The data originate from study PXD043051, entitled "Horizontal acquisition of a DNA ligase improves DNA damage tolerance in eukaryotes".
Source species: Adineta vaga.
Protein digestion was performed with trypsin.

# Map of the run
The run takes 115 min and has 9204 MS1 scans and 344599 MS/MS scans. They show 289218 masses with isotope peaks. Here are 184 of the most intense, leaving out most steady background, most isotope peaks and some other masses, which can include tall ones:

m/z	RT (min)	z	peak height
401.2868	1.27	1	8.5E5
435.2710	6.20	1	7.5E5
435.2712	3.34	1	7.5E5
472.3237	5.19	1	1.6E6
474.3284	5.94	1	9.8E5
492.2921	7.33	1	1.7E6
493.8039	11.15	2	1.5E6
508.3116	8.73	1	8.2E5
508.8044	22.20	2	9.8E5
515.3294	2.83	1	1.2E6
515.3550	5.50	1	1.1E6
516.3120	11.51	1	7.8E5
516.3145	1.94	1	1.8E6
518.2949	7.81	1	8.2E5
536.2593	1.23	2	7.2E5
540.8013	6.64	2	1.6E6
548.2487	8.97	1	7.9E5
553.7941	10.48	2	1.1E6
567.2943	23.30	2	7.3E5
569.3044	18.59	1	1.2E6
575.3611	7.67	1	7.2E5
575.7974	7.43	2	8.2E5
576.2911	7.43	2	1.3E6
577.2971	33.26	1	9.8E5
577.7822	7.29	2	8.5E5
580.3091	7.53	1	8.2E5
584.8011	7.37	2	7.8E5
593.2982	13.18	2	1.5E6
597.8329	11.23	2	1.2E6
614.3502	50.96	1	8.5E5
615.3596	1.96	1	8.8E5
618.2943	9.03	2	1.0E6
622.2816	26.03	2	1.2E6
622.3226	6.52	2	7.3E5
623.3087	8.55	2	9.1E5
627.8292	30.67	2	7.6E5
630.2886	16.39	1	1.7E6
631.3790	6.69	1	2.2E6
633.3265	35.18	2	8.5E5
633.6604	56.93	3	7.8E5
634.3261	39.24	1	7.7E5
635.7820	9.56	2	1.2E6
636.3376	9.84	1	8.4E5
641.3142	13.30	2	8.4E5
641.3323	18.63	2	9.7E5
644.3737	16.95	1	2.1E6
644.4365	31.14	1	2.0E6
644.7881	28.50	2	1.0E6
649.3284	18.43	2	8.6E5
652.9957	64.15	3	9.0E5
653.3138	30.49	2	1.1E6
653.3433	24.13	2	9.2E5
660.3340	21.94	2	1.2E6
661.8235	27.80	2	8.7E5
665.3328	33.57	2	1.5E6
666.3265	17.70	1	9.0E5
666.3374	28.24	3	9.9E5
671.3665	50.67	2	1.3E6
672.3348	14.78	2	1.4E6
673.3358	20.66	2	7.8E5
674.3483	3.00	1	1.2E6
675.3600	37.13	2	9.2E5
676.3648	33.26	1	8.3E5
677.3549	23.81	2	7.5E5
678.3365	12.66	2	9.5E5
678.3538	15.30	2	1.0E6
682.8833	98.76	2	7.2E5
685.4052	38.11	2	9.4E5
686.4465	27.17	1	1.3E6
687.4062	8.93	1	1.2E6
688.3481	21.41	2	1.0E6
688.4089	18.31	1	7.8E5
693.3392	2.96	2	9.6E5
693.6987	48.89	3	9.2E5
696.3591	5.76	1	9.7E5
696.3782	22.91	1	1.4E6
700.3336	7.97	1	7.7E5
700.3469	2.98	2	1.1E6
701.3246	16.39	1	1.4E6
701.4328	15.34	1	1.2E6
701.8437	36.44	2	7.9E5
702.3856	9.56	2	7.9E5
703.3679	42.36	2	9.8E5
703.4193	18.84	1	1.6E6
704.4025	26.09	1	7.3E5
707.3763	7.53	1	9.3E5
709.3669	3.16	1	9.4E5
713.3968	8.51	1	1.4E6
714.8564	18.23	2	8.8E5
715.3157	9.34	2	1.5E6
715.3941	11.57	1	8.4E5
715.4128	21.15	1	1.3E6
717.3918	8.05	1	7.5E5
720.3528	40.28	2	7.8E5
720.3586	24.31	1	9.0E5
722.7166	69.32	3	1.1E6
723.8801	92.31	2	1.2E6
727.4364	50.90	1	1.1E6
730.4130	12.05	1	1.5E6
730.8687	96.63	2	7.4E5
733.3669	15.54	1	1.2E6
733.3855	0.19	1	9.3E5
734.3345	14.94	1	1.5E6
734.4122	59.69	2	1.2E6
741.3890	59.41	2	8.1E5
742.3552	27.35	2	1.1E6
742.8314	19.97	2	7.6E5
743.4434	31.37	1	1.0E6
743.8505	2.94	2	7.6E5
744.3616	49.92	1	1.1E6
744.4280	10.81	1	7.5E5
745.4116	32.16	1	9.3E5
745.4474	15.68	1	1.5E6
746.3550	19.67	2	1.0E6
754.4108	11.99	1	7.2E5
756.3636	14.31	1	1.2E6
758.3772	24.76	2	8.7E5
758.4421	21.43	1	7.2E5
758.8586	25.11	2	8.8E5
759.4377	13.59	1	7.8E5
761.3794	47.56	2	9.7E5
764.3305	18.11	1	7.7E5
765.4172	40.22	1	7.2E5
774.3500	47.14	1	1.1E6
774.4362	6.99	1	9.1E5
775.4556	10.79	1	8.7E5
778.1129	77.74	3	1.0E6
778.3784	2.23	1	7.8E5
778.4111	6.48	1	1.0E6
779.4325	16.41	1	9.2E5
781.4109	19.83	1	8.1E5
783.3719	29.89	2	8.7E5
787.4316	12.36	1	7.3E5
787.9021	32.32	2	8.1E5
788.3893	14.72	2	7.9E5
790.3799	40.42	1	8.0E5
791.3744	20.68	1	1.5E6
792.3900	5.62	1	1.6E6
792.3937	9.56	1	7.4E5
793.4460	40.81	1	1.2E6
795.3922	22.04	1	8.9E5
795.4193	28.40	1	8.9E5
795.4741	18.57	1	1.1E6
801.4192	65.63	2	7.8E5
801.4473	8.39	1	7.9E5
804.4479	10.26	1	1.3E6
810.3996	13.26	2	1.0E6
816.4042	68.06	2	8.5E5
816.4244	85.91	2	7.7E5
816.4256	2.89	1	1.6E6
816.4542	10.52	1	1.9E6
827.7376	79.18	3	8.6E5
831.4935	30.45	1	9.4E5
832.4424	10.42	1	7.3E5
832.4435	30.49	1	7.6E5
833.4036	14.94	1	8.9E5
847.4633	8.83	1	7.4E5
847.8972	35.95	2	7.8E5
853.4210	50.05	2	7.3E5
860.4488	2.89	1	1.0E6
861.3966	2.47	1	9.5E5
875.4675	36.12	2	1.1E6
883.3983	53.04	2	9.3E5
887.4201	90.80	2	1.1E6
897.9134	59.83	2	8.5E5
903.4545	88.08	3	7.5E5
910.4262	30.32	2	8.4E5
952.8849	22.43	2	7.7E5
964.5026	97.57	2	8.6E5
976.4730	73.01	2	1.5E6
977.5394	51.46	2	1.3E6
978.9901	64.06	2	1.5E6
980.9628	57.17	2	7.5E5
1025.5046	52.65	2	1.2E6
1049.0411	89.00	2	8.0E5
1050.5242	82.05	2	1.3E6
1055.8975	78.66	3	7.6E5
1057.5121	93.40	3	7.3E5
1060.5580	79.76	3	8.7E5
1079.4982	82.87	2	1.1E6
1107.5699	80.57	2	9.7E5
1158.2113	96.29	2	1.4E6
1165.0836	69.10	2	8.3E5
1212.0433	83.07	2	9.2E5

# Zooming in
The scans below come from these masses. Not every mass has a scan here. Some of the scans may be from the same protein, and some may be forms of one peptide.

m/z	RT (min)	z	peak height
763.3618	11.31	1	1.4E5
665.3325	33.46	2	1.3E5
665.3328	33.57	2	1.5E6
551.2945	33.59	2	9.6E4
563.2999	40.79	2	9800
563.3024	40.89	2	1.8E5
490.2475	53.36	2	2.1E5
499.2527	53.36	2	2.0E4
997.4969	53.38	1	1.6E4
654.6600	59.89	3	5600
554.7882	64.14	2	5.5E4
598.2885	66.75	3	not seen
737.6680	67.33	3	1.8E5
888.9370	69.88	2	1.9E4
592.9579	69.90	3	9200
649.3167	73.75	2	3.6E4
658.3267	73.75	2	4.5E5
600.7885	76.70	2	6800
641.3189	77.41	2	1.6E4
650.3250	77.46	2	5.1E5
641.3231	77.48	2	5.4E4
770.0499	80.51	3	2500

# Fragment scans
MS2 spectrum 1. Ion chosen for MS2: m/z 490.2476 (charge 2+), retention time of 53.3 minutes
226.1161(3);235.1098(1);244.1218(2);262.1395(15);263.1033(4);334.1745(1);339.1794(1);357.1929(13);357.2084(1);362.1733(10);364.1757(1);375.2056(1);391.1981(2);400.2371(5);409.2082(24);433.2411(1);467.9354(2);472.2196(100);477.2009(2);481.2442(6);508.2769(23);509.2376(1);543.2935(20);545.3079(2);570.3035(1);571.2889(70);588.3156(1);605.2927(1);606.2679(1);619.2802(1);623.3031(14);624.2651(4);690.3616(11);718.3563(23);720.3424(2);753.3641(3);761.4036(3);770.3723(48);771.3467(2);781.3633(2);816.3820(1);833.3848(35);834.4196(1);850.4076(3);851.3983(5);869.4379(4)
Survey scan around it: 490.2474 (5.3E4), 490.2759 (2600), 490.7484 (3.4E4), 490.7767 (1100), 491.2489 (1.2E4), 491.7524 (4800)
Fragment annotation: nothing assigned
Call: none found

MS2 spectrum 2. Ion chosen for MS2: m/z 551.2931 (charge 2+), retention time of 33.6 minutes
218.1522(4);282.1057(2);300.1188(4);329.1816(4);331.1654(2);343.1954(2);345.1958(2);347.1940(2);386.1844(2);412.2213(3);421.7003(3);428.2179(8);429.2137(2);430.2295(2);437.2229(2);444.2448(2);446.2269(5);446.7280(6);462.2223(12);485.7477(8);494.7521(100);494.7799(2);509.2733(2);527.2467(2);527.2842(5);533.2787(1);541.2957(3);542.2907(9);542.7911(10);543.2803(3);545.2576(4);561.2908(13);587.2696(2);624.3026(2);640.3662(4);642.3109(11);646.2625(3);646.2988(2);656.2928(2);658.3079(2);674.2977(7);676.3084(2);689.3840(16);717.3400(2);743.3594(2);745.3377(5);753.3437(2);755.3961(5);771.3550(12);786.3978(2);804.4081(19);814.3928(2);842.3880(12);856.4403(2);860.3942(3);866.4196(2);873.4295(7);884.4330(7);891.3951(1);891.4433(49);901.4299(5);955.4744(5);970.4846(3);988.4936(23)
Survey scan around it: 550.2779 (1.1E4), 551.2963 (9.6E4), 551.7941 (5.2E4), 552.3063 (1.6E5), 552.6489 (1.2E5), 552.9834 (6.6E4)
Fragment annotation:
y2 +AK	218.1522
y3 +E	347.1940
y4 +D	462.2223
y5 +V	561.2908
y6 +K	689.3840
y6++	345.1958
y7 +D	804.4081
y8 +S	891.4433
y8++	446.2269
y9 +P	988.4936
y9++	494.7521
b5	541.2957
b6 +V	640.3662
b7 +D	755.3961
b8 +E	884.4330
b9 +A	955.4744
y3-H2O	329.1816
y5-H2O	543.2803
y7-H2O	786.3978
y8-H2O	873.4295
y8-H2O++	437.2229
y9-H2O	970.4846
y9-H2O++	485.7477
b8-H2O	866.4196
a8	856.4403
prec-H2O++	542.2907
internal-PSD	300.1188
internal-DKV	343.1954
internal-PSDK	428.2179
internal-SDKV	430.2295
internal-PSDKV	527.2842
internal-PSDKVD	642.3109
prec-H2O++ 13C	542.7911
Call: LPSDKVDEAK (confident)
Protein: Myosin alkali light chain (B3G3X5, Adineta vaga)

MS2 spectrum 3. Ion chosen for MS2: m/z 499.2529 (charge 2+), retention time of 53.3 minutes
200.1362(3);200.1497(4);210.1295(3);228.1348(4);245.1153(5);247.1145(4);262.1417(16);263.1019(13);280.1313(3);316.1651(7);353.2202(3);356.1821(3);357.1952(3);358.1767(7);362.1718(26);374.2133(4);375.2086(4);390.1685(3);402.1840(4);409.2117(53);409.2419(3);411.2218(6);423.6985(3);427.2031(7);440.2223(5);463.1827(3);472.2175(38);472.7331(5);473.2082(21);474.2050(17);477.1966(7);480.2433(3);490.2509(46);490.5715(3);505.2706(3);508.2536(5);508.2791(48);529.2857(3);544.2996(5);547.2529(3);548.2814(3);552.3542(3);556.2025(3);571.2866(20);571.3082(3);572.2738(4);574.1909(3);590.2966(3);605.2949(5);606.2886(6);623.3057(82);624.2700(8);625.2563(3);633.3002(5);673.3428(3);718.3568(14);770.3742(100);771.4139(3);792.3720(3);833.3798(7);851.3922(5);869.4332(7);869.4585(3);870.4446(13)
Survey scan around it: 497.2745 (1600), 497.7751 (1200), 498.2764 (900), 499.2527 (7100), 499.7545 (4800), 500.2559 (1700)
Fragment annotation:
y2 +DK	262.1417
y3 +F	409.2117
y4 +V	508.2791
y5 +D	623.3057
y6 +F	770.3742
y7 +V	869.4332
b2 +QV	228.1348
b3 +F	375.2086
b7	851.3922
y2-NH3	245.1153
y5-H2O	605.2949
y5-NH3	606.2886
b3-H2O	357.1952
b3-NH3	358.1767
b4-H2O	472.2175
b4-NH3	473.2082
b5-H2O	571.2866
b5-NH3	572.2738
b6-H2O	718.3568
b7-H2O	833.3798
a2	200.1362
prec-H2O++	490.2509
internal-FD	263.1019
internal-VFD	362.1718
internal-DVFD	477.1966
Call: QVFDVFDK (confident)
Protein: Myosin alkali light chain (B3G3X5, Adineta vaga)

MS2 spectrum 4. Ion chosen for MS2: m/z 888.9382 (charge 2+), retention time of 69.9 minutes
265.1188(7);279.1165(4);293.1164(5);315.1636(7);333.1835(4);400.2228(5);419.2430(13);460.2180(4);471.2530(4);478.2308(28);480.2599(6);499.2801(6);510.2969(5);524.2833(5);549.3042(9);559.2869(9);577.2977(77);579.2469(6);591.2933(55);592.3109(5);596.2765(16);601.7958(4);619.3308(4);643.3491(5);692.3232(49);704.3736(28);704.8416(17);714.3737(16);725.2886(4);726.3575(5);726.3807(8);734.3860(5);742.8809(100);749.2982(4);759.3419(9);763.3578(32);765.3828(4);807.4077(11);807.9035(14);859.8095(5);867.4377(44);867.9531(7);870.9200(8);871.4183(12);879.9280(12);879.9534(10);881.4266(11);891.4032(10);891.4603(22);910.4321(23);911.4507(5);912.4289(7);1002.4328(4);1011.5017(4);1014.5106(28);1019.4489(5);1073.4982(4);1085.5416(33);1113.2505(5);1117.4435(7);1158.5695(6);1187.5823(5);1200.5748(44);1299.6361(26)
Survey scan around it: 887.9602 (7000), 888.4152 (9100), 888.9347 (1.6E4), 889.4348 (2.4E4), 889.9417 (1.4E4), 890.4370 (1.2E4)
Fragment annotation:
y3 +MLR	419.2430
y5 +GD	591.2933
y6 +I	704.3736
y7 +Y	867.4377
y8 +F	1014.5106
y9 +A	1085.5416
y10 +D	1200.5748
y11 +V	1299.6361
y12++ +K	714.3737
y13++ +G	742.8809
y14++ +E	807.4077
b2 +YE	293.1164
b4 +GK	478.2308
b5 +V	577.2977
b6 +D	692.3232
b7 +A	763.3578
b8 +F	910.4321
b9 +Y	1073.4982
b4-H2O	460.2180
b5-H2O	559.2869
a2	265.1188
a5	549.3042
prec-H2O++	879.9280
internal-EGK	315.1636
y14++ 13C	807.9035
Call: YEGKVDAFYIGDMLR (confident)
Protein: Myosin alkali light chain (B3G3X5, Adineta vaga)

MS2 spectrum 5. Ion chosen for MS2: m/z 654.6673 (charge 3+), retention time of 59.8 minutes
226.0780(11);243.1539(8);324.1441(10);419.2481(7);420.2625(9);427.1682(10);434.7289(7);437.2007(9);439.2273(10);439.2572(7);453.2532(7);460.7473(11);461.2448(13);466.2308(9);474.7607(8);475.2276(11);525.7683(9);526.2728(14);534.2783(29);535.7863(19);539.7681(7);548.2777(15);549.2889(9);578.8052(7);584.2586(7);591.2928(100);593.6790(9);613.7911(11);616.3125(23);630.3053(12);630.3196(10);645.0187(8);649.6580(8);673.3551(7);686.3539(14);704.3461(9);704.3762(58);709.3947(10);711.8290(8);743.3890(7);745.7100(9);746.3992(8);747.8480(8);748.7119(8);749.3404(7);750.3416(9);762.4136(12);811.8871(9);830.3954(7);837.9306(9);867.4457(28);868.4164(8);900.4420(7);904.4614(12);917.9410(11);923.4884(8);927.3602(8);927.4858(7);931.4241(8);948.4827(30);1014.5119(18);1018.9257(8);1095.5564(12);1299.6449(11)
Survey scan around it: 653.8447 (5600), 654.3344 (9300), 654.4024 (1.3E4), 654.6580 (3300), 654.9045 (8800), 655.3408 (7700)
Fragment annotation:
y3 +MLR	419.2481
y4 +D	534.2783
y5 +G	591.2928
y6 +I	704.3762
y7 +Y	867.4457
y8 +F	1014.5119
y11 +VDA	1299.6449
b6	762.4136
b7++ +D	439.2273
b8 +A	948.4827
b9 +F	1095.5564
b9++	548.2777
b11++ +YI	686.3539
b8-NH3++	466.2308
b9-NH3++	539.7681
Call: KYEGK(cam)VDAFYIGDMLR (possible); or K(cam)YEGKVDAFYIGDMLR (unlikely)
The fragments leave the site open.
Protein: Myosin alkali light chain (B3G3X5, Adineta vaga), if the peptide is right

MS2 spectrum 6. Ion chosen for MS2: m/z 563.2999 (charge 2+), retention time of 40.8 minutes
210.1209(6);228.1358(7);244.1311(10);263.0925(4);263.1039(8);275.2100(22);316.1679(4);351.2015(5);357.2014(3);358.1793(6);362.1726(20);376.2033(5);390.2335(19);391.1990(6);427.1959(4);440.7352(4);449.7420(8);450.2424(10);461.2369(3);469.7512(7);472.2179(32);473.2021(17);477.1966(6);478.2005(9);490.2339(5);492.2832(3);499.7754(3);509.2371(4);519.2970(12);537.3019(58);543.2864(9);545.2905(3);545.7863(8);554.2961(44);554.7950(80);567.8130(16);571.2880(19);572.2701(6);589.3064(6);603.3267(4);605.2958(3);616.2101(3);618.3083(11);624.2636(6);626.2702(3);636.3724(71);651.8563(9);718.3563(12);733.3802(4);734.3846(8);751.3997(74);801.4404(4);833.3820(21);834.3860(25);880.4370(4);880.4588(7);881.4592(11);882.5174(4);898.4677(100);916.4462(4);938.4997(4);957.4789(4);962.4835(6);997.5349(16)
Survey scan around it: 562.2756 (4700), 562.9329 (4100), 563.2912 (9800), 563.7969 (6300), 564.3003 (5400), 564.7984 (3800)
Compared with scan 3, the neutral mass is about 128.09 Da heavier. Shared peaks include scan 3's b2. Moved by the same mass: scan 3's y2 to 390.2335 (y3 here), y3 to 537.3019 (y4 here), y4 to 636.3724 (y5 here), y5 to 751.3997 (y6 here), y6 to 898.4677 (y7 here).
Fragment annotation:
y2 +KK	275.2100
y3 +D	390.2335
y4 +F	537.3019
y5 +V	636.3724
y6 +D	751.3997
y6++	376.2033
y7 +F	898.4677
y7++	449.7420
y8 +V	997.5349
b2 +QV	228.1358
b4 +FD	490.2339
b5 +V	589.3064
y4-H2O	519.2970
y6-H2O	733.3802
y6-NH3	734.3846
y7-H2O	880.4588
y7-H2O++	440.7352
b2-H2O	210.1209
b3-NH3	358.1793
b4-H2O	472.2179
b4-NH3	473.2021
b5-H2O	571.2880
b5-NH3	572.2701
b6-H2O	718.3563
b7-H2O	833.3820
prec-H2O++	554.2961
prec-NH3++	554.7950
internal-DK	244.1311
internal-FD	263.1039
internal-VFD	362.1726
internal-FDK	391.1990
internal-VFDV	461.2369
internal-DVFD	477.1966
internal-FDVF	509.2371
Call: QVFDVFDKK (confident)
Protein: Myosin alkali light chain (B3G3X5, Adineta vaga)

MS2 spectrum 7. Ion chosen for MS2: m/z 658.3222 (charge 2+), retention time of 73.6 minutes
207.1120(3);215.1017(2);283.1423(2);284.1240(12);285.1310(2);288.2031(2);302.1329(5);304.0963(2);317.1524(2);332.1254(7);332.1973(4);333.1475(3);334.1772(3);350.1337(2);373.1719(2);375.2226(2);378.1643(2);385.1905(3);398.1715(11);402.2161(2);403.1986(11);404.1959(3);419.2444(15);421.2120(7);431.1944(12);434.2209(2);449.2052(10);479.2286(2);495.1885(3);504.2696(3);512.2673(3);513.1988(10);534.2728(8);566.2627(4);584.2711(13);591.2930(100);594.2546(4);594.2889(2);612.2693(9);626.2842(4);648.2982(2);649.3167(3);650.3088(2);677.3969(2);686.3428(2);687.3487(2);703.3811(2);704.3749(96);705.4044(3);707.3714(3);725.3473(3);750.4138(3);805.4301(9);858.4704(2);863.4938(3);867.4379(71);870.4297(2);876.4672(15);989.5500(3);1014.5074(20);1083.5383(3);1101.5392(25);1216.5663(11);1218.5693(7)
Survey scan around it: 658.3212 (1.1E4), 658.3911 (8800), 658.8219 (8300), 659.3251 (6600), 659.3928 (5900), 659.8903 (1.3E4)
Fragment annotation:
y2 +LR	288.2031
y3 +M	419.2444
y4 +D	534.2728
y5 +G	591.2930
y6 +I	704.3749
y7 +Y	867.4379
y7++	434.2209
y8 +F	1014.5074
y9 +S	1101.5392
y10 +D	1216.5663
b2 +VD	215.1017
b3 +S	302.1329
b4 +F	449.2052
b5 +Y	612.2693
b6 +I	725.3473
y3-NH3	402.2161
y6-NH3	687.3487
y9-H2O	1083.5383
b3-H2O	284.1240
b4-H2O	431.1944
b5-H2O	594.2546
a5	584.2711
prec-H2O++	649.3167
internal-GDM	304.0963
internal-DSF-H2O	332.1254
internal-YIG	334.1772
internal-DSF	350.1337
internal-SFY	398.1715
internal-DSFY	513.1988
Call: VDSFYIGDMLR (confident)
Protein: a variant or close relative of Myosin alkali light chain (B3G3X5, Adineta vaga)

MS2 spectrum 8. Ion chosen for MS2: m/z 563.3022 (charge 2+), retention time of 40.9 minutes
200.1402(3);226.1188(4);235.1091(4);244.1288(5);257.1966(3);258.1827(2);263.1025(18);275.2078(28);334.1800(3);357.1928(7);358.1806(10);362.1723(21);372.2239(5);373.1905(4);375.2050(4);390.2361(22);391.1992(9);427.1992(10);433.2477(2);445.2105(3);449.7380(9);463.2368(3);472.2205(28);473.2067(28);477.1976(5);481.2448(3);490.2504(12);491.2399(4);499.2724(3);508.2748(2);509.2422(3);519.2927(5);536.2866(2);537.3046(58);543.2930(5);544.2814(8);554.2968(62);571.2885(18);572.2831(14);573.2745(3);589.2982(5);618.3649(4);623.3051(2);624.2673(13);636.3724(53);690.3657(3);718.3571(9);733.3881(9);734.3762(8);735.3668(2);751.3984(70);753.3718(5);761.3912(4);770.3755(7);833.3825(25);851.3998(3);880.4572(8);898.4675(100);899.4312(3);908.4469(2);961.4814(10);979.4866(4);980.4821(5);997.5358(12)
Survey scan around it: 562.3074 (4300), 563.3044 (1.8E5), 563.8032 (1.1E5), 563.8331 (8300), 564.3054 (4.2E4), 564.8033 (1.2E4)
The same precursor as scan 6 and at about the same time. Shared peaks include that scan's y2, y3, y4, y5, y6, y7, y7++ and y8.
Fragment annotation:
y2 +KK	275.2078
y3 +D	390.2361
y4 +F	537.3046
y5 +V	636.3724
y6 +D	751.3984
y7 +F	898.4675
y7++	449.7380
y8 +V	997.5358
y8++	499.2724
b3 +QVF	375.2050
b5 +DV	589.2982
b7 +FD	851.3998
b8 +K	979.4866
b8++	490.2504
y2-H2O	257.1966
y2-NH3	258.1827
y3-H2O	372.2239
y4-H2O	519.2927
y5-H2O	618.3649
y6-H2O	733.3881
y6-NH3	734.3762
y7-H2O	880.4572
b3-H2O	357.1928
b3-NH3	358.1806
b4-H2O	472.2205
b4-NH3	473.2067
b5-H2O	571.2885
b6-H2O	718.3571
b7-H2O	833.3825
b8-H2O	961.4814
b8-H2O++	481.2448
a2	200.1402
prec-H2O++	554.2968
internal-FD-CO	235.1091
internal-DK	244.1288
internal-FD	263.1025
internal-VFD	362.1723
internal-FDK	391.1992
internal-DVFD	477.1976
internal-FDVF	509.2422
Call: QVFDVFDKK (confident)
Protein: Myosin alkali light chain (B3G3X5, Adineta vaga)

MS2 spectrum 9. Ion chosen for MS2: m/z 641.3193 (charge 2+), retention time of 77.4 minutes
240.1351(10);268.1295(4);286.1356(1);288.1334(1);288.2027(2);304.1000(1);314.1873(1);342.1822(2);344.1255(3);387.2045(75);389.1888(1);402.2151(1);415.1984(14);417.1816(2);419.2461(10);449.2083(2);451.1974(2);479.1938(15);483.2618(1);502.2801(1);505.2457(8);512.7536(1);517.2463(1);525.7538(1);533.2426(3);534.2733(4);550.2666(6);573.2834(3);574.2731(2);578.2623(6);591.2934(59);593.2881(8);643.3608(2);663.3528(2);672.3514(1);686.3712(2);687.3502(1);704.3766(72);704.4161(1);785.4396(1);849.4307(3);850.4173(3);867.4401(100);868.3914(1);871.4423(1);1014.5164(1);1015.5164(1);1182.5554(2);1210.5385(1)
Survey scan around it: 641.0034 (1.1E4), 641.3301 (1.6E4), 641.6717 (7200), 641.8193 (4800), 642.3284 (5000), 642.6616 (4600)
Relative to scan 4, the neutral mass is about 495.24 Da lighter. Shared peaks include that scan's y3, y5, y6, y7 and y8. Shifted by that mass: scan 4's b8 to 415.1984 (b4 here), b9 to 578.2623 (b5 here).
Fragment annotation:
y2 +LR	288.2027
y3 +M	419.2461
y4 +D	534.2733
y5 +G	591.2934
y6 +I	704.3766
y7 +Y	867.4401
y8 +F	1014.5164
y10 +D(-h2o)A	1182.5554
b3 +VD(-h2o)A	268.1295
b4 +F	415.1984
b5 +Y	578.2623
y3-NH3	402.2151
y4-NH3	517.2463
y5-H2O	573.2834
y6-H2O	686.3712
y6-NH3	687.3502
y7-H2O	849.4307
y7-NH3	850.4173
a3	240.1351
a4	387.2045
a5	550.2666
internal-IGDM	417.1816
internal-D(-h2o)AFY	479.1938
y8 13C	1015.5164
Call: VD(-h2o)AFYIGDMLR (probable)
Protein: Myosin alkali light chain (B3G3X5, Adineta vaga)

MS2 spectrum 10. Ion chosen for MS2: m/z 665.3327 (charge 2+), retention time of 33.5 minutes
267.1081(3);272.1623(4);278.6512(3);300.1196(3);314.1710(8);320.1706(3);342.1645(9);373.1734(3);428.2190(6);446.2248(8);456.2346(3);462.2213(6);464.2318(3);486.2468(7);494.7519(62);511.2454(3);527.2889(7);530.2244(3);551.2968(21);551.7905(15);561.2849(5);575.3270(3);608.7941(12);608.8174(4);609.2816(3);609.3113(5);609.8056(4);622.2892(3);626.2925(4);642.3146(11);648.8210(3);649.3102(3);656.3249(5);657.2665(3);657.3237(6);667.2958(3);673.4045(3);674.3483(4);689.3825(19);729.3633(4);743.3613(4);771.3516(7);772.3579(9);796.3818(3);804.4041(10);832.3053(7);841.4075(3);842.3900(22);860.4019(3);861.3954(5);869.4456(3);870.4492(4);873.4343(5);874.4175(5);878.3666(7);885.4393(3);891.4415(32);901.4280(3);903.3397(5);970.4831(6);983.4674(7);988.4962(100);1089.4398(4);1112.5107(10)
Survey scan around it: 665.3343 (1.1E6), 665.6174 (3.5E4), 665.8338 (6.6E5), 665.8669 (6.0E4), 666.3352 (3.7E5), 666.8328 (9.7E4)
Compared with scan 2, the neutral mass is about 228.08 Da heavier. The two peak together, so the shorter may have broken off the longer in the ion source. Recurring here: that scan's y4, y5, y6, y7, y8, y8++, y9 and y9++. Shifted by that mass: scan 2's b7 to 983.4674 (b9 here), b8 to 1112.5107 (b10 here).
Fragment annotation:
y4	462.2213
y5 +V	561.2849
y6 +K	689.3825
y7 +D	804.4041
y8 +S	891.4415
y8++	446.2248
y9 +P	988.4962
y9++	494.7519
y10++ +L	551.2968
b3 +(ac)-ADL	342.1645
b9	983.4674
b10 +E	1112.5107
y8-H2O	873.4343
y8-NH3	874.4175
y9-H2O	970.4831
a3	314.1710
prec-H2O++	656.3249
internal-PSD	300.1196
Call: (ac)-ADLPSDKVDEAK (confident)
Protein: Myosin alkali light chain (B3G3X5, Adineta vaga)

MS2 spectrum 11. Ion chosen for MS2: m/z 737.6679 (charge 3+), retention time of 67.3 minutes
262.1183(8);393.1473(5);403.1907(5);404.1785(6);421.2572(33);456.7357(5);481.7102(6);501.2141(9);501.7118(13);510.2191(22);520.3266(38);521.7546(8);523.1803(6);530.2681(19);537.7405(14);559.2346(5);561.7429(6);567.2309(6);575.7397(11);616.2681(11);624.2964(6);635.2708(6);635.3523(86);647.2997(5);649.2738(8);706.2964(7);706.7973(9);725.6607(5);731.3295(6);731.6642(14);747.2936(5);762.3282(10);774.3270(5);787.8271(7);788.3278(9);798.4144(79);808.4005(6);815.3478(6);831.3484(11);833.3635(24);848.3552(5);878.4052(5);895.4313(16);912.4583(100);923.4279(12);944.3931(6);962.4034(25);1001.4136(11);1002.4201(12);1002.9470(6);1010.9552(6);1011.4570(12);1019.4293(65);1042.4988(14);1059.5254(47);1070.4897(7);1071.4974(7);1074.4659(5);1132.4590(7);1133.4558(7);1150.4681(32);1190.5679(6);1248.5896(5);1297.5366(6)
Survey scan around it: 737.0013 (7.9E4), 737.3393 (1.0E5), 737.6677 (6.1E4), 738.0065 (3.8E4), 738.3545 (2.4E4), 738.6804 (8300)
Fragment annotation:
y3 +FVR	421.2572
b4	404.1785
b6 +KD	647.2997
b7 +D	762.3282
b8 +A	833.3635
b9 +E	962.4034
b9++	481.7102
b10 +G	1019.4293
b10++	510.2191
b11 +M	1150.4681
b11++	575.7397
b12 +F	1297.5366
b12++	649.2738
b13++ +N	706.2964
b14++ +Y	787.8271
y13-NH3++	774.3270
y14-H2O++	831.3484
y17-H2O++	1002.9470
b8-H2O	815.3478
b9-H2O	944.3931
b10-H2O	1001.4136
b10-H2O++	501.2141
b11-H2O	1132.4590
b11-NH3++	567.2309
prec-H2O+++	731.6642
b13++ 13C	706.7973
b14++ 13C	788.3278
b10-H2O 13C	1002.4201
b11-H2O 13C	1133.4558
Call: STNTKDDAEGMFNYDTFVR (probable)
Protein: a variant or close relative of Myosin alkali light chain (B3G3X5, Adineta vaga)

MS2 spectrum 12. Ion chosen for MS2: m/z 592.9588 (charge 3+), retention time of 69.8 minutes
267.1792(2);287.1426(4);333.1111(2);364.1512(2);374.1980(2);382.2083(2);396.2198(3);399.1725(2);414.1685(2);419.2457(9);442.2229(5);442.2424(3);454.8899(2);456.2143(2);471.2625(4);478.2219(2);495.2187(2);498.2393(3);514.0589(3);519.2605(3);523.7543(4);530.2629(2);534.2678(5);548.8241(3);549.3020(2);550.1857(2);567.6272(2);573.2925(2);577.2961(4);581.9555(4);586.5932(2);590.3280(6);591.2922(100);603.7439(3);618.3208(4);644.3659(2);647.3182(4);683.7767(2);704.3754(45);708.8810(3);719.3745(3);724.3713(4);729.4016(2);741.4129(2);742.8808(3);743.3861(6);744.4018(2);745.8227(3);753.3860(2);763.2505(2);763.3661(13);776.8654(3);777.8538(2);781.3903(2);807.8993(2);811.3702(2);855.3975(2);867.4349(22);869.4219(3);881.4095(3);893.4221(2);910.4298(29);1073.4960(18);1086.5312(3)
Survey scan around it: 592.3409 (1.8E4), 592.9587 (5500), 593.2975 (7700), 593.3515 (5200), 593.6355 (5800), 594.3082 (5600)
Same neutral mass as scan 4, in a different charge state and at about the same time. Shared peaks include scan 4's b7, b8, b9, y3, y5, y6, y7 and y13++.
Fragment annotation:
y3 +MLR	419.2457
y4 +D	534.2678
y5 +G	591.2922
y6 +I	704.3754
y7 +Y	867.4349
y13++	742.8808
b4	478.2219
b5 +V	577.2961
b7 +DA	763.3661
b8 +F	910.4298
b9 +Y	1073.4960
y5-H2O++	287.1426
a5	549.3020
y13++ 13C	743.3861
Call: YEGKVDAFYIGDMLR (confident)
Protein: Myosin alkali light chain (B3G3X5, Adineta vaga)

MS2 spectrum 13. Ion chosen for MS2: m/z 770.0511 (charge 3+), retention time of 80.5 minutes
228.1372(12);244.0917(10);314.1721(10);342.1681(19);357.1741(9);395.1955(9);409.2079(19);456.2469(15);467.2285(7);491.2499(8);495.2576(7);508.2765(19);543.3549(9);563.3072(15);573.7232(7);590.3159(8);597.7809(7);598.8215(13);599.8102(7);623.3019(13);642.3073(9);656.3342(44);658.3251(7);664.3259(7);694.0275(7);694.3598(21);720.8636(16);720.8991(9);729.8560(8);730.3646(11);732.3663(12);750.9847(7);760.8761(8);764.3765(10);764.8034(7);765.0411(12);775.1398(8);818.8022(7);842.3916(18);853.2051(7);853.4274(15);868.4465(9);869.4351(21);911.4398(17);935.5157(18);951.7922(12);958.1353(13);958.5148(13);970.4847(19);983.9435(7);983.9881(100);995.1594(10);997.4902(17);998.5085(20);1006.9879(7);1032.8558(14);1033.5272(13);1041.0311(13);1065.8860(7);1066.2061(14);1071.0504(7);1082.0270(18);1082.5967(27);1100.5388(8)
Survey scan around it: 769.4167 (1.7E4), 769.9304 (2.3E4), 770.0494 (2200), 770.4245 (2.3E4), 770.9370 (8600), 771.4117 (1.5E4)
Compared with scan 3, the neutral mass is about 1310.64 Da heavier. Recurring here: that scan's y3, y4, y5 and y7.
Fragment annotation:
y3 +FDK	409.2079
y4 +V	508.2765
y5 +D	623.3019
y7 +VF	869.4351
y8 +Q	997.4902
y9++ +K	563.3072
y10++ +A	598.8215
y12++ +DE	720.8636
y17++	983.9881
y18+++ +L	694.0275
y19+++ +D	732.3663
b3 +(ac)-ADL	342.1681
b8	868.4465
b12++	656.3342
y4-NH3	491.2499
y10-NH3++	590.3159
b14-H2O++	760.8761
a3	314.1721
prec-NH3+++	764.3765
internal-PSDKVD	642.3073
Call: (ac)-ADLPSDKVDEAKQVFDVFDK (probable)
Protein: Myosin alkali light chain (B3G3X5, Adineta vaga)

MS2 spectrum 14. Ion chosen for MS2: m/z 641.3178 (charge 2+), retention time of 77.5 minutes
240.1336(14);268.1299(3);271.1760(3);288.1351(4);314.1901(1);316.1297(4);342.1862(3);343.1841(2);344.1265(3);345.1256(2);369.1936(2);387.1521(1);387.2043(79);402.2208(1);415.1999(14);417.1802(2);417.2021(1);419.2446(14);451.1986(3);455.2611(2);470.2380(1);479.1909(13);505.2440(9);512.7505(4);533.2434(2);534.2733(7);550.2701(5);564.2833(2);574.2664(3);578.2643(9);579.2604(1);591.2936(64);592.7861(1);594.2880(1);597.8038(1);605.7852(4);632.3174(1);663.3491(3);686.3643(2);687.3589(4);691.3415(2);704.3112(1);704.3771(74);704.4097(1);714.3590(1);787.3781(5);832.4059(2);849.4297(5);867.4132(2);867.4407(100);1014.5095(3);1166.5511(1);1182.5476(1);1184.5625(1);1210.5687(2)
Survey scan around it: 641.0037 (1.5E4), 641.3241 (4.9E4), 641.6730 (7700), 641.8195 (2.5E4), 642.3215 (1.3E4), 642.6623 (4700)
The same precursor as scan 9 and at about the same time. Recurring here: scan 9's b4, b5, y3, y4, y5, y6, y7 and y8.
Fragment annotation:
y3 +MLR	419.2446
y4 +D	534.2733
y5 +G	591.2936
y6 +I	704.3771
y7 +Y	867.4407
y8 +F	1014.5095
b3 +VD(-h2o)A	268.1299
b4 +F	415.1999
b5 +Y	578.2643
b6 +I	691.3415
y2-NH3	271.1760
y3-NH3	402.2208
y5-NH3	574.2664
y6-H2O	686.3643
y7-H2O	849.4297
a3	240.1336
a4	387.2043
a5	550.2701
a6	663.3491
prec-H2O++	632.3174
internal-D(-h2o)AF	316.1297
internal-IGDM	417.1802
internal-D(-h2o)AFY	479.1909
Call: VD(-h2o)AFYIGDMLR (probable)
Protein: Myosin alkali light chain (B3G3X5, Adineta vaga)

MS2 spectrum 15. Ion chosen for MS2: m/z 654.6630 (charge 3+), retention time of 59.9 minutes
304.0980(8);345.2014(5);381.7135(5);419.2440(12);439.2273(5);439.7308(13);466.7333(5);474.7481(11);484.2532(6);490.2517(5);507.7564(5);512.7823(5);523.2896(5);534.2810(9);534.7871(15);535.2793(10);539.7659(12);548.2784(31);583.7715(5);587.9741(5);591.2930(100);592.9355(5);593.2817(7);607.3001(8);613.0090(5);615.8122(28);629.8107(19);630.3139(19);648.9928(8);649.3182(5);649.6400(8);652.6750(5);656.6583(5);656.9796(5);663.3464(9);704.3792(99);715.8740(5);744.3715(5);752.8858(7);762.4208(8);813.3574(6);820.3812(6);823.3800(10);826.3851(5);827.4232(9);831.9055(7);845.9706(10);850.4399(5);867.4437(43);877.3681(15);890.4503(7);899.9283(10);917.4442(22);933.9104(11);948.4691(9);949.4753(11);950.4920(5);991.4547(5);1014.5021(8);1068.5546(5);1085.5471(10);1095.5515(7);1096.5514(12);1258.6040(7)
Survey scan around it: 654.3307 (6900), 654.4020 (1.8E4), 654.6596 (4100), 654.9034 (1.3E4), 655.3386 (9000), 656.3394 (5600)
Relative to scan 4, this peptide measures about 185.11 Da heavier. The peaks in common include that scan's y3, y5, y6, y7, y8 and y9. Moved by the same mass: scan 4's b4 to 663.3464 (b5 here), b5 to 762.4208 (b6 here), b7 to 948.4691 (b8 here), b8 to 1095.5515 (b9 here), b9 to 1258.6040 (b10 here).
Fragment annotation:
y3 +MLR	419.2440
y4 +D	534.2810
y5 +G	591.2930
y6 +I	704.3792
y7 +Y	867.4437
y8 +F	1014.5021
y8++	507.7564
y9 +A	1085.5471
y15++	917.4442
b5	663.3464
b6 +V	762.4208
b6++	381.7135
b7++ +D	439.2273
b8 +A	948.4691
b8++	474.7481
b9 +F	1095.5515
b9++	548.2784
b10 +Y	1258.6040
b10++	629.8107
b9-NH3++	539.7659
prec-NH3+++	648.9928
internal-GDM	304.0980
b10++ 13C	630.3139
Call: KYEGK(cam)VDAFYIGDMLR (likely)
Protein: Myosin alkali light chain (B3G3X5, Adineta vaga), if the peptide is right

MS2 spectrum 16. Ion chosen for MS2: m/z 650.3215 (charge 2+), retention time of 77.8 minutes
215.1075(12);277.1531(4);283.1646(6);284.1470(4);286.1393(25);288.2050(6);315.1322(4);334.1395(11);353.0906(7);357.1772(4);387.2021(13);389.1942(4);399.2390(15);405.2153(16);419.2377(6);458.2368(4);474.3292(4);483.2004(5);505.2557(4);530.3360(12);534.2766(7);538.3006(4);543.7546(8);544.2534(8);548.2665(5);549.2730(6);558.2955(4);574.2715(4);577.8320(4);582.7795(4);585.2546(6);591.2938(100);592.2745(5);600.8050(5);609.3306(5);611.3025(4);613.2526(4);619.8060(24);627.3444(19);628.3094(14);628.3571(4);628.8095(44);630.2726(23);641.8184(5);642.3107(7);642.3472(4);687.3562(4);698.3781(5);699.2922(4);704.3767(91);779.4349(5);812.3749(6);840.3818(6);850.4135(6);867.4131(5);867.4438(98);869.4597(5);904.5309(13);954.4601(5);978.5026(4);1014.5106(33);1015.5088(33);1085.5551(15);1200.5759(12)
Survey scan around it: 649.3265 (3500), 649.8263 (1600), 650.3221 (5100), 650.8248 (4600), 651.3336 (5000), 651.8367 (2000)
Against scan 9, the neutral mass is about 18.00 Da heavier. Shared peaks include scan 9's y2, y3, y4, y5, y6, y7 and y8. Moved by the same mass: that scan's b3 to 286.1393, y10 to 1200.5759.
Fragment annotation:
y2 +LR	288.2050
y3 +M	419.2377
y4 +D	534.2766
y5 +G	591.2938
y6 +I	704.3767
y7 +Y	867.4438
y8 +F	1014.5106
y9 +A	1085.5551
y10 +D	1200.5759
b3 +VDA	286.1393
y5-NH3	574.2715
y6-NH3	687.3562
y7-NH3	850.4135
y10-NH3++	592.2745
prec-NH3++	641.8184
internal-YI	277.1531
internal-DAF	334.1395
y8 13C	1015.5088
Call: VDAFYIGDMLR (confident)
Protein: Myosin alkali light chain (B3G3X5, Adineta vaga)

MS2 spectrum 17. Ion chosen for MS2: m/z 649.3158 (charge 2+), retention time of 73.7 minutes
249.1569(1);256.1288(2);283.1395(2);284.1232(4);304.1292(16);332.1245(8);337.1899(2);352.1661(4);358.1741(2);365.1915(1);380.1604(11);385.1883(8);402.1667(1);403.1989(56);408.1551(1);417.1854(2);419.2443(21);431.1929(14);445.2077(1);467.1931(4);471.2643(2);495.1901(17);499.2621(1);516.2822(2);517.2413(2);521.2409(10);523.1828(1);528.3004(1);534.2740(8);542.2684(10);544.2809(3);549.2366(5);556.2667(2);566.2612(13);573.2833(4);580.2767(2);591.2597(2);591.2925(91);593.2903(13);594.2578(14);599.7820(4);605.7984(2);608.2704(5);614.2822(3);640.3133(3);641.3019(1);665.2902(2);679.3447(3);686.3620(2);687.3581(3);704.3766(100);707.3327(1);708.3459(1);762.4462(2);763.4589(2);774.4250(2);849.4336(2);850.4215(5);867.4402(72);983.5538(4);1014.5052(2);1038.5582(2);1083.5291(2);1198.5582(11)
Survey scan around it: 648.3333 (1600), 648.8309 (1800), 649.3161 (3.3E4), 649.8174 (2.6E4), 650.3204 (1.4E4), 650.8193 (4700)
Against scan 7, the neutral mass is about 18.01 Da lighter. Recurring here: scan 7's y3, y4, y5, y6, y7 and y8. Moved by the same mass: scan 7's b3 to 284.1232, b4 to 431.1929, b5 to 594.2578, y9 to 1083.5291, y10 to 1198.5582.
Fragment annotation:
y3 +MLR	419.2443
y4 +D	534.2740
y5 +G	591.2925
y6 +I	704.3766
y7 +Y	867.4402
y8 +F	1014.5052
y9 +S(-h2o)	1083.5291
y9++	542.2684
y10 +D	1198.5582
y10++	599.7820
b3 +VDS(-h2o)	284.1232
b4 +F	431.1929
b5 +Y	594.2578
y4-NH3	517.2413
y5-H2O	573.2833
y6-H2O	686.3620
y7-H2O	849.4336
y7-NH3	850.4215
a3	256.1288
a4	403.1989
a5	566.2612
prec-H2O++	640.3133
internal-DS(-h2o)F	332.1245
internal-S(-h2o)FY	380.1604
internal-DS(-h2o)FY	495.1901
Call: VDS(-h2o)FYIGDMLR (probable)
Protein: a variant or close relative of Myosin alkali light chain (B3G3X5, Adineta vaga)

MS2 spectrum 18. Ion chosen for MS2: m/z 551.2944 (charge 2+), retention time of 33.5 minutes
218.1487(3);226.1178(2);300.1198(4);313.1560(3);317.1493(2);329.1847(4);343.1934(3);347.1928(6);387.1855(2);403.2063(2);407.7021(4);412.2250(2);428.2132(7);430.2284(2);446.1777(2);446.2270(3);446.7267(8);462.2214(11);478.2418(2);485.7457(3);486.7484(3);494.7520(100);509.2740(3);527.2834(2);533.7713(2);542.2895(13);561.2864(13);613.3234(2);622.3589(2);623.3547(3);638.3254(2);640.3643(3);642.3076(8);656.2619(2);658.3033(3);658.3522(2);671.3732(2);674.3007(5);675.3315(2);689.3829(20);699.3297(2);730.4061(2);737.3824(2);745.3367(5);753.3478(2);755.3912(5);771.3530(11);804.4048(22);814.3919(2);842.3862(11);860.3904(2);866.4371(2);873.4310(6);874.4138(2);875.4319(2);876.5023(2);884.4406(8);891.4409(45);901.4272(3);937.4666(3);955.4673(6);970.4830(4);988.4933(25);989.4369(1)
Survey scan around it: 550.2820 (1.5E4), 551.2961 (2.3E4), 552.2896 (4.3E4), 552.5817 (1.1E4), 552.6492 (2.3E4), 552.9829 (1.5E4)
The same precursor as scan 2 and at about the same time. Shared peaks include that scan's y4, y5, y6, y7, y8, y8++, y9 and y9++.
Fragment annotation:
y2 +AK	218.1487
y3 +E	347.1928
y4 +D	462.2214
y5 +V	561.2864
y6 +K	689.3829
y7 +D	804.4048
y8 +S	891.4409
y8++	446.2270
y9 +P	988.4933
y9++	494.7520
b6	640.3643
b7 +D	755.3912
b8 +E	884.4406
b9 +A	955.4673
b9++	478.2418
y3-H2O	329.1847
y6-H2O	671.3732
y8-H2O	873.4310
y8-NH3	874.4138
y9-H2O	970.4830
y9-H2O++	485.7457
b6-H2O	622.3589
b7-H2O	737.3824
b8-H2O	866.4371
b9-H2O	937.4666
prec-H2O++	542.2895
internal-PSD	300.1198
internal-PSDK	428.2132
internal-SDKV	430.2284
internal-PSDKV	527.2834
internal-PSDKVD	642.3076
Call: LPSDKVDEAK (confident)
Protein: Myosin alkali light chain (B3G3X5, Adineta vaga)

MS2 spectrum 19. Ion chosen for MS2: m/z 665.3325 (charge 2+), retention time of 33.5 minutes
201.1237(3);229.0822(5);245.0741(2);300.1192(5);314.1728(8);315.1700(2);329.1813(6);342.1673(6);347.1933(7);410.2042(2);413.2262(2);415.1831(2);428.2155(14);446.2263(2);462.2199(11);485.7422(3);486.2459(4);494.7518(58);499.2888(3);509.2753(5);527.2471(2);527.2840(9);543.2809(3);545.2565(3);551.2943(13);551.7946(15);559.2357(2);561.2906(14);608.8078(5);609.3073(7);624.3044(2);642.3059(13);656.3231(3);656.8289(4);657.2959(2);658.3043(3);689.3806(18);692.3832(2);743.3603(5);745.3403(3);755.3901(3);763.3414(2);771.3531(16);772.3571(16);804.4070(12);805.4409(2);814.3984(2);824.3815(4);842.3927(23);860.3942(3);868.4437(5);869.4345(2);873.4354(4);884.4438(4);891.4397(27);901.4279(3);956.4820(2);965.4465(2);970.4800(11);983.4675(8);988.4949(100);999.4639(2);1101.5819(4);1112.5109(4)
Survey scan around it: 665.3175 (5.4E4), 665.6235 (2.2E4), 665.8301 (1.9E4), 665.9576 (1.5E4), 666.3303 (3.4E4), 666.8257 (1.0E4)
Same precursor as scan 10 and at about the same time. The peaks in common include scan 10's y5, y6, y7, y8, y8++, y9, y9++ and y10++.
Fragment annotation:
y3 +EAK	347.1933
y4 +D	462.2199
y5 +V	561.2906
y6 +K	689.3806
y7 +D	804.4070
y8 +S	891.4397
y8++	446.2263
y9 +P	988.4949
y9++	494.7518
y10 +L	1101.5819
y10++	551.2943
y11++ +D	608.8078
b2 +(ac)-AD	229.0822
b3 +L	342.1673
b8	868.4437
b9 +D	983.4675
b10 +E	1112.5109
y2-NH3	201.1237
y3-H2O	329.1813
y5-H2O	543.2809
y8-H2O	873.4354
y9-H2O	970.4800
y9-H2O++	485.7422
a3	314.1728
prec-H2O++	656.3231
internal-PSD	300.1192
internal-VDEA	415.1831
internal-PSDK	428.2155
internal-PSDKV	527.2840
internal-PSDKVD	642.3059
y10++ 13C	551.7946
prec-H2O++ 13C	656.8289
Call: (ac)-ADLPSDKVDEAK (confident)
Protein: Myosin alkali light chain (B3G3X5, Adineta vaga)

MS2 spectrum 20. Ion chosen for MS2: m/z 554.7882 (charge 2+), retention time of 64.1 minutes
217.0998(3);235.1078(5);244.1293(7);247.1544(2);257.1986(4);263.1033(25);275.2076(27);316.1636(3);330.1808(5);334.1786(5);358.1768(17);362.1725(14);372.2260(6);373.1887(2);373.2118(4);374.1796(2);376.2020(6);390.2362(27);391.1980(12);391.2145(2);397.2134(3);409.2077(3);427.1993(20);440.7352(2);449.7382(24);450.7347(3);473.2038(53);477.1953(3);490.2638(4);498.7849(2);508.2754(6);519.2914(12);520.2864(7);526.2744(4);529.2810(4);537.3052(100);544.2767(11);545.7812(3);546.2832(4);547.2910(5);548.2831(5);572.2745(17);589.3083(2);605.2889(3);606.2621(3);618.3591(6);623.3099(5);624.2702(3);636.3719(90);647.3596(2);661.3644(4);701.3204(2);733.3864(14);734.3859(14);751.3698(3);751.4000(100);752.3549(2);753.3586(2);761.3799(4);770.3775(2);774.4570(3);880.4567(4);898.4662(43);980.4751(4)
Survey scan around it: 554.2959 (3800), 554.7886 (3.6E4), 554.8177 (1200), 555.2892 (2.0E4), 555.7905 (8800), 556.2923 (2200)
Against scan 6, the neutral mass is about 17.02 Da lighter. Shared peaks include scan 6's y2, y3, y4, y5, y6, y6++, y7 and y7++. Shifted by that mass: scan 6's b4 to 473.2038, b5 to 572.2745.
Fragment annotation:
y2 +KK	275.2076
y3 +D	390.2362
y4 +F	537.3052
y5 +V	636.3719
y6 +D	751.4000
y6++	376.2020
y7 +F	898.4662
y7++	449.7382
b3 +(pyro)-QVF	358.1768
b4 +D	473.2038
b5 +V	572.2745
y2-H2O	257.1986
y3-H2O	372.2260
y3-NH3	373.2118
y4-H2O	519.2914
y5-H2O	618.3591
y6-H2O	733.3864
y7-H2O	880.4567
y7-H2O++	440.7352
y8-H2O++	490.2638
a3	330.1808
a5	544.2767
prec-H2O++	545.7812
internal-FD-CO	235.1078
internal-DK	244.1293
internal-FD	263.1033
internal-VFD	362.1725
internal-FDK	391.1980
internal-DVFD	477.1953
Call: (pyro)-QVFDVFDKK (confident)
Protein: Myosin alkali light chain (B3G3X5, Adineta vaga)

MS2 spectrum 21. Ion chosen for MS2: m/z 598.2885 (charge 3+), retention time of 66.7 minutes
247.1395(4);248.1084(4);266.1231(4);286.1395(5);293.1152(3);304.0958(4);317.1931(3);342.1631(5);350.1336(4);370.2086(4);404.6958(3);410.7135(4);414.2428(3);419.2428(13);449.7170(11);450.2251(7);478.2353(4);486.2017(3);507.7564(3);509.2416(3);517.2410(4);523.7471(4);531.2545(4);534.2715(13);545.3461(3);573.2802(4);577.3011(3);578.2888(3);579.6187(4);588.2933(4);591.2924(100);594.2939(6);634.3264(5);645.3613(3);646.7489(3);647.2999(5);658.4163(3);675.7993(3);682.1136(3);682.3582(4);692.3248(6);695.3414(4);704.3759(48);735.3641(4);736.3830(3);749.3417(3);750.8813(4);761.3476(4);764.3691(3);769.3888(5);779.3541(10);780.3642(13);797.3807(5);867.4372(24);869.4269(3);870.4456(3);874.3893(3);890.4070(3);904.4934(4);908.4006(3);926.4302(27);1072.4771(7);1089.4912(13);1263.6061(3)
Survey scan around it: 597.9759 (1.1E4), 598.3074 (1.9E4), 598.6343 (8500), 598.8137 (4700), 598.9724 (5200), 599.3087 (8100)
Against scan 7, the neutral mass is about 477.21 Da heavier. The peaks in common include scan 7's y3, y4, y5, y6 and y7. Moved by the same mass: that scan's b2 to 692.3248 (b6 here), b3 to 779.3541 (b7 here), b4 to 926.4302 (b8 here), b5 to 1089.4912 (b9 here).
Fragment annotation:
y3 +MLR	419.2428
y4 +D	534.2715
y5 +G	591.2924
y6 +I	704.3759
y7 +Y	867.4372
y8++ +F	507.7564
y13++	750.8813
b2 +YE	293.1152
b3 +G	350.1336
b4 +K	478.2353
b5 +V	577.3011
b6 +D	692.3248
b7 +S	779.3541
b8 +F	926.4302
b9 +Y	1089.4912
y4-NH3	517.2410
y5-H2O	573.2802
b7-H2O	761.3476
b8-H2O	908.4006
b9-NH3	1072.4771
internal-IGD	286.1395
internal-GDM	304.0958
Call: YEGKVDSFYIGDMLR (confident)
Protein: a variant or close relative of Myosin alkali light chain (B3G3X5, Adineta vaga)

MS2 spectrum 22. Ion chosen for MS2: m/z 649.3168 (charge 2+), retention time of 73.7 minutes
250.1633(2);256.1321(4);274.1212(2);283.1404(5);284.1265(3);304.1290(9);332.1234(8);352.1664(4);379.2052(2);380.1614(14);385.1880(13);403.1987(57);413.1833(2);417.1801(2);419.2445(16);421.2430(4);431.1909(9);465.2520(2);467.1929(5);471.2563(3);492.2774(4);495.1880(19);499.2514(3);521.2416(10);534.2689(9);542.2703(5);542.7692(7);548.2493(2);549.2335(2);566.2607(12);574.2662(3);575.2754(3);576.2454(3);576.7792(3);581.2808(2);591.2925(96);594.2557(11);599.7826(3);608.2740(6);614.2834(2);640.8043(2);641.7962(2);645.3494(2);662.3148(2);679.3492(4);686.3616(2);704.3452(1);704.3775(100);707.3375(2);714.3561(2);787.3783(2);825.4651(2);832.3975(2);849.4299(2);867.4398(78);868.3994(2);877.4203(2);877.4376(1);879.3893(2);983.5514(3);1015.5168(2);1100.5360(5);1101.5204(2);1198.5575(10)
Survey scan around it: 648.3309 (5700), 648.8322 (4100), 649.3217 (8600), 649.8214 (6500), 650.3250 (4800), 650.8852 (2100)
The same precursor as scan 17 and at about the same time. Recurring here: that scan's y3, y4, y5, y6, y7, y9++, y10 and y10++.
Fragment annotation:
y3 +MLR	419.2445
y4 +D	534.2689
y5 +G	591.2925
y6 +I	704.3775
y7 +Y	867.4398
y9++ +S(-h2o)F	542.2703
y10 +D	1198.5575
y10++	599.7826
b3 +VDS(-h2o)	284.1265
b4 +F	431.1909
b5 +Y	594.2557
b6 +I	707.3375
b8 +GD	879.3893
y5-NH3	574.2662
y6-H2O	686.3616
y7-H2O	849.4299
b4-H2O	413.1833
b5-H2O	576.2454
a3	256.1321
a4	403.1987
a5	566.2607
a6	679.3492
prec-NH3++	640.8043
internal-DS(-h2o)F	332.1234
internal-S(-h2o)FY	380.1614
internal-IGDM	417.1801
internal-DS(-h2o)FY	495.1880
Call: VDS(-h2o)FYIGDMLR (likely); or VD(-h2o)SFYIGDMLR (unlikely)
The fragments leave the site open.
Protein: a variant or close relative of Myosin alkali light chain (B3G3X5, Adineta vaga)

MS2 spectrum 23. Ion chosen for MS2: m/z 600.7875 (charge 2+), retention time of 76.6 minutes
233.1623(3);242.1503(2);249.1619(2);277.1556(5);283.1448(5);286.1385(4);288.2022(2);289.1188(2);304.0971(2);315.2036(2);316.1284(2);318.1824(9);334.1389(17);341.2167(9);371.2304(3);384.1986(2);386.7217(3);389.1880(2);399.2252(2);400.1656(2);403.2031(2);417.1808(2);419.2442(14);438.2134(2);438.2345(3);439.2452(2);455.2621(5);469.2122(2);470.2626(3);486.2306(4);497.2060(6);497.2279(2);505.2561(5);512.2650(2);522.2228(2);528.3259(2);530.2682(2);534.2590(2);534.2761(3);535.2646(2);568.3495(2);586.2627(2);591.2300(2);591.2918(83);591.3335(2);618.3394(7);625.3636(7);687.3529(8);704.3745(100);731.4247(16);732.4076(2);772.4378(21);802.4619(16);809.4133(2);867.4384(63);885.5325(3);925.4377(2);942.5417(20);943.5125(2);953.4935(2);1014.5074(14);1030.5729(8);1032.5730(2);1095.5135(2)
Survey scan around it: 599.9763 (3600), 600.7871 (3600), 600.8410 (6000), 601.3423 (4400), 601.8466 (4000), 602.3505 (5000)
Against scan 16, this peptide measures about 99.07 Da lighter. The peaks in common include that scan's y2, y3, y4, y5, y6, y7 and y8.
Fragment annotation:
y2 +LR	288.2022
y3 +M	419.2442
y4 +D	534.2761
y5 +G	591.2918
y6 +I	704.3745
y7 +Y	867.4384
y8 +F	1014.5074
b3 +DAF	334.1389
b4 +Y	497.2060
y6-NH3	687.3529
b3-H2O	316.1284
internal-YI-CO	249.1619
internal-YI	277.1556
internal-IGD	286.1385
internal-GDM	304.0971
internal-IGDM	417.1808
Call: DAFYIGDMLR (confident)
Protein: Myosin alkali light chain (B3G3X5, Adineta vaga)

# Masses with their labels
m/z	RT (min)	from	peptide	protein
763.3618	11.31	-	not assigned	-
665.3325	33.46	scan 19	(ac)-ADLPSDKVDEAK	Myosin alkali light chain (B3G3X5)
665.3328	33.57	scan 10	(ac)-ADLPSDKVDEAK	Myosin alkali light chain (B3G3X5)
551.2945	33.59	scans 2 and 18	LPSDKVDEAK	Myosin alkali light chain (B3G3X5)
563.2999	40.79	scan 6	QVFDVFDKK	Myosin alkali light chain (B3G3X5)
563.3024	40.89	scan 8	QVFDVFDKK	Myosin alkali light chain (B3G3X5)
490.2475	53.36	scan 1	not assigned	-
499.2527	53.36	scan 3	QVFDVFDK	Myosin alkali light chain (B3G3X5)
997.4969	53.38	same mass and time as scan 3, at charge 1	QVFDVFDK	Myosin alkali light chain (B3G3X5)
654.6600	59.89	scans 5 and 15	KYEGK(cam)VDAFYIGDMLR (uncertain)	Myosin alkali light chain (B3G3X5), if the peptide is right
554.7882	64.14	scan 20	(pyro)-QVFDVFDKK	Myosin alkali light chain (B3G3X5)
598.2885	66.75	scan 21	YEGKVDSFYIGDMLR	a variant or close relative of Myosin alkali light chain (B3G3X5)
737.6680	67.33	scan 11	STNTKDDAEGMFNYDTFVR	a variant or close relative of Myosin alkali light chain (B3G3X5)
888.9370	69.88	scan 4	YEGKVDAFYIGDMLR	Myosin alkali light chain (B3G3X5)
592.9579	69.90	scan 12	YEGKVDAFYIGDMLR	Myosin alkali light chain (B3G3X5)
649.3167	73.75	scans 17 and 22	VDS(-h2o)FYIGDMLR	a variant or close relative of Myosin alkali light chain (B3G3X5)
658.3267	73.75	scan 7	VDSFYIGDMLR	a variant or close relative of Myosin alkali light chain (B3G3X5)
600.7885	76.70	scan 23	DAFYIGDMLR	Myosin alkali light chain (B3G3X5)
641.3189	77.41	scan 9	VD(-h2o)AFYIGDMLR	Myosin alkali light chain (B3G3X5)
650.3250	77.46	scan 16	VDAFYIGDMLR	Myosin alkali light chain (B3G3X5)
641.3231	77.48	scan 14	VD(-h2o)AFYIGDMLR	Myosin alkali light chain (B3G3X5)
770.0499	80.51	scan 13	(ac)-ADLPSDKVDEAKQVFDVFDK	Myosin alkali light chain (B3G3X5)

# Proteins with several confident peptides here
- Scans 2, 3, 4, 6, 7, 8, 9, 10, 11, 12, 13, 14, 16, 17, 18, 19, 20, 21, 22 and 23: 11 peptides of Myosin alkali light chain (B3G3X5, Adineta vaga) or of its close relatives. Scans 5 and 15 may belong here too.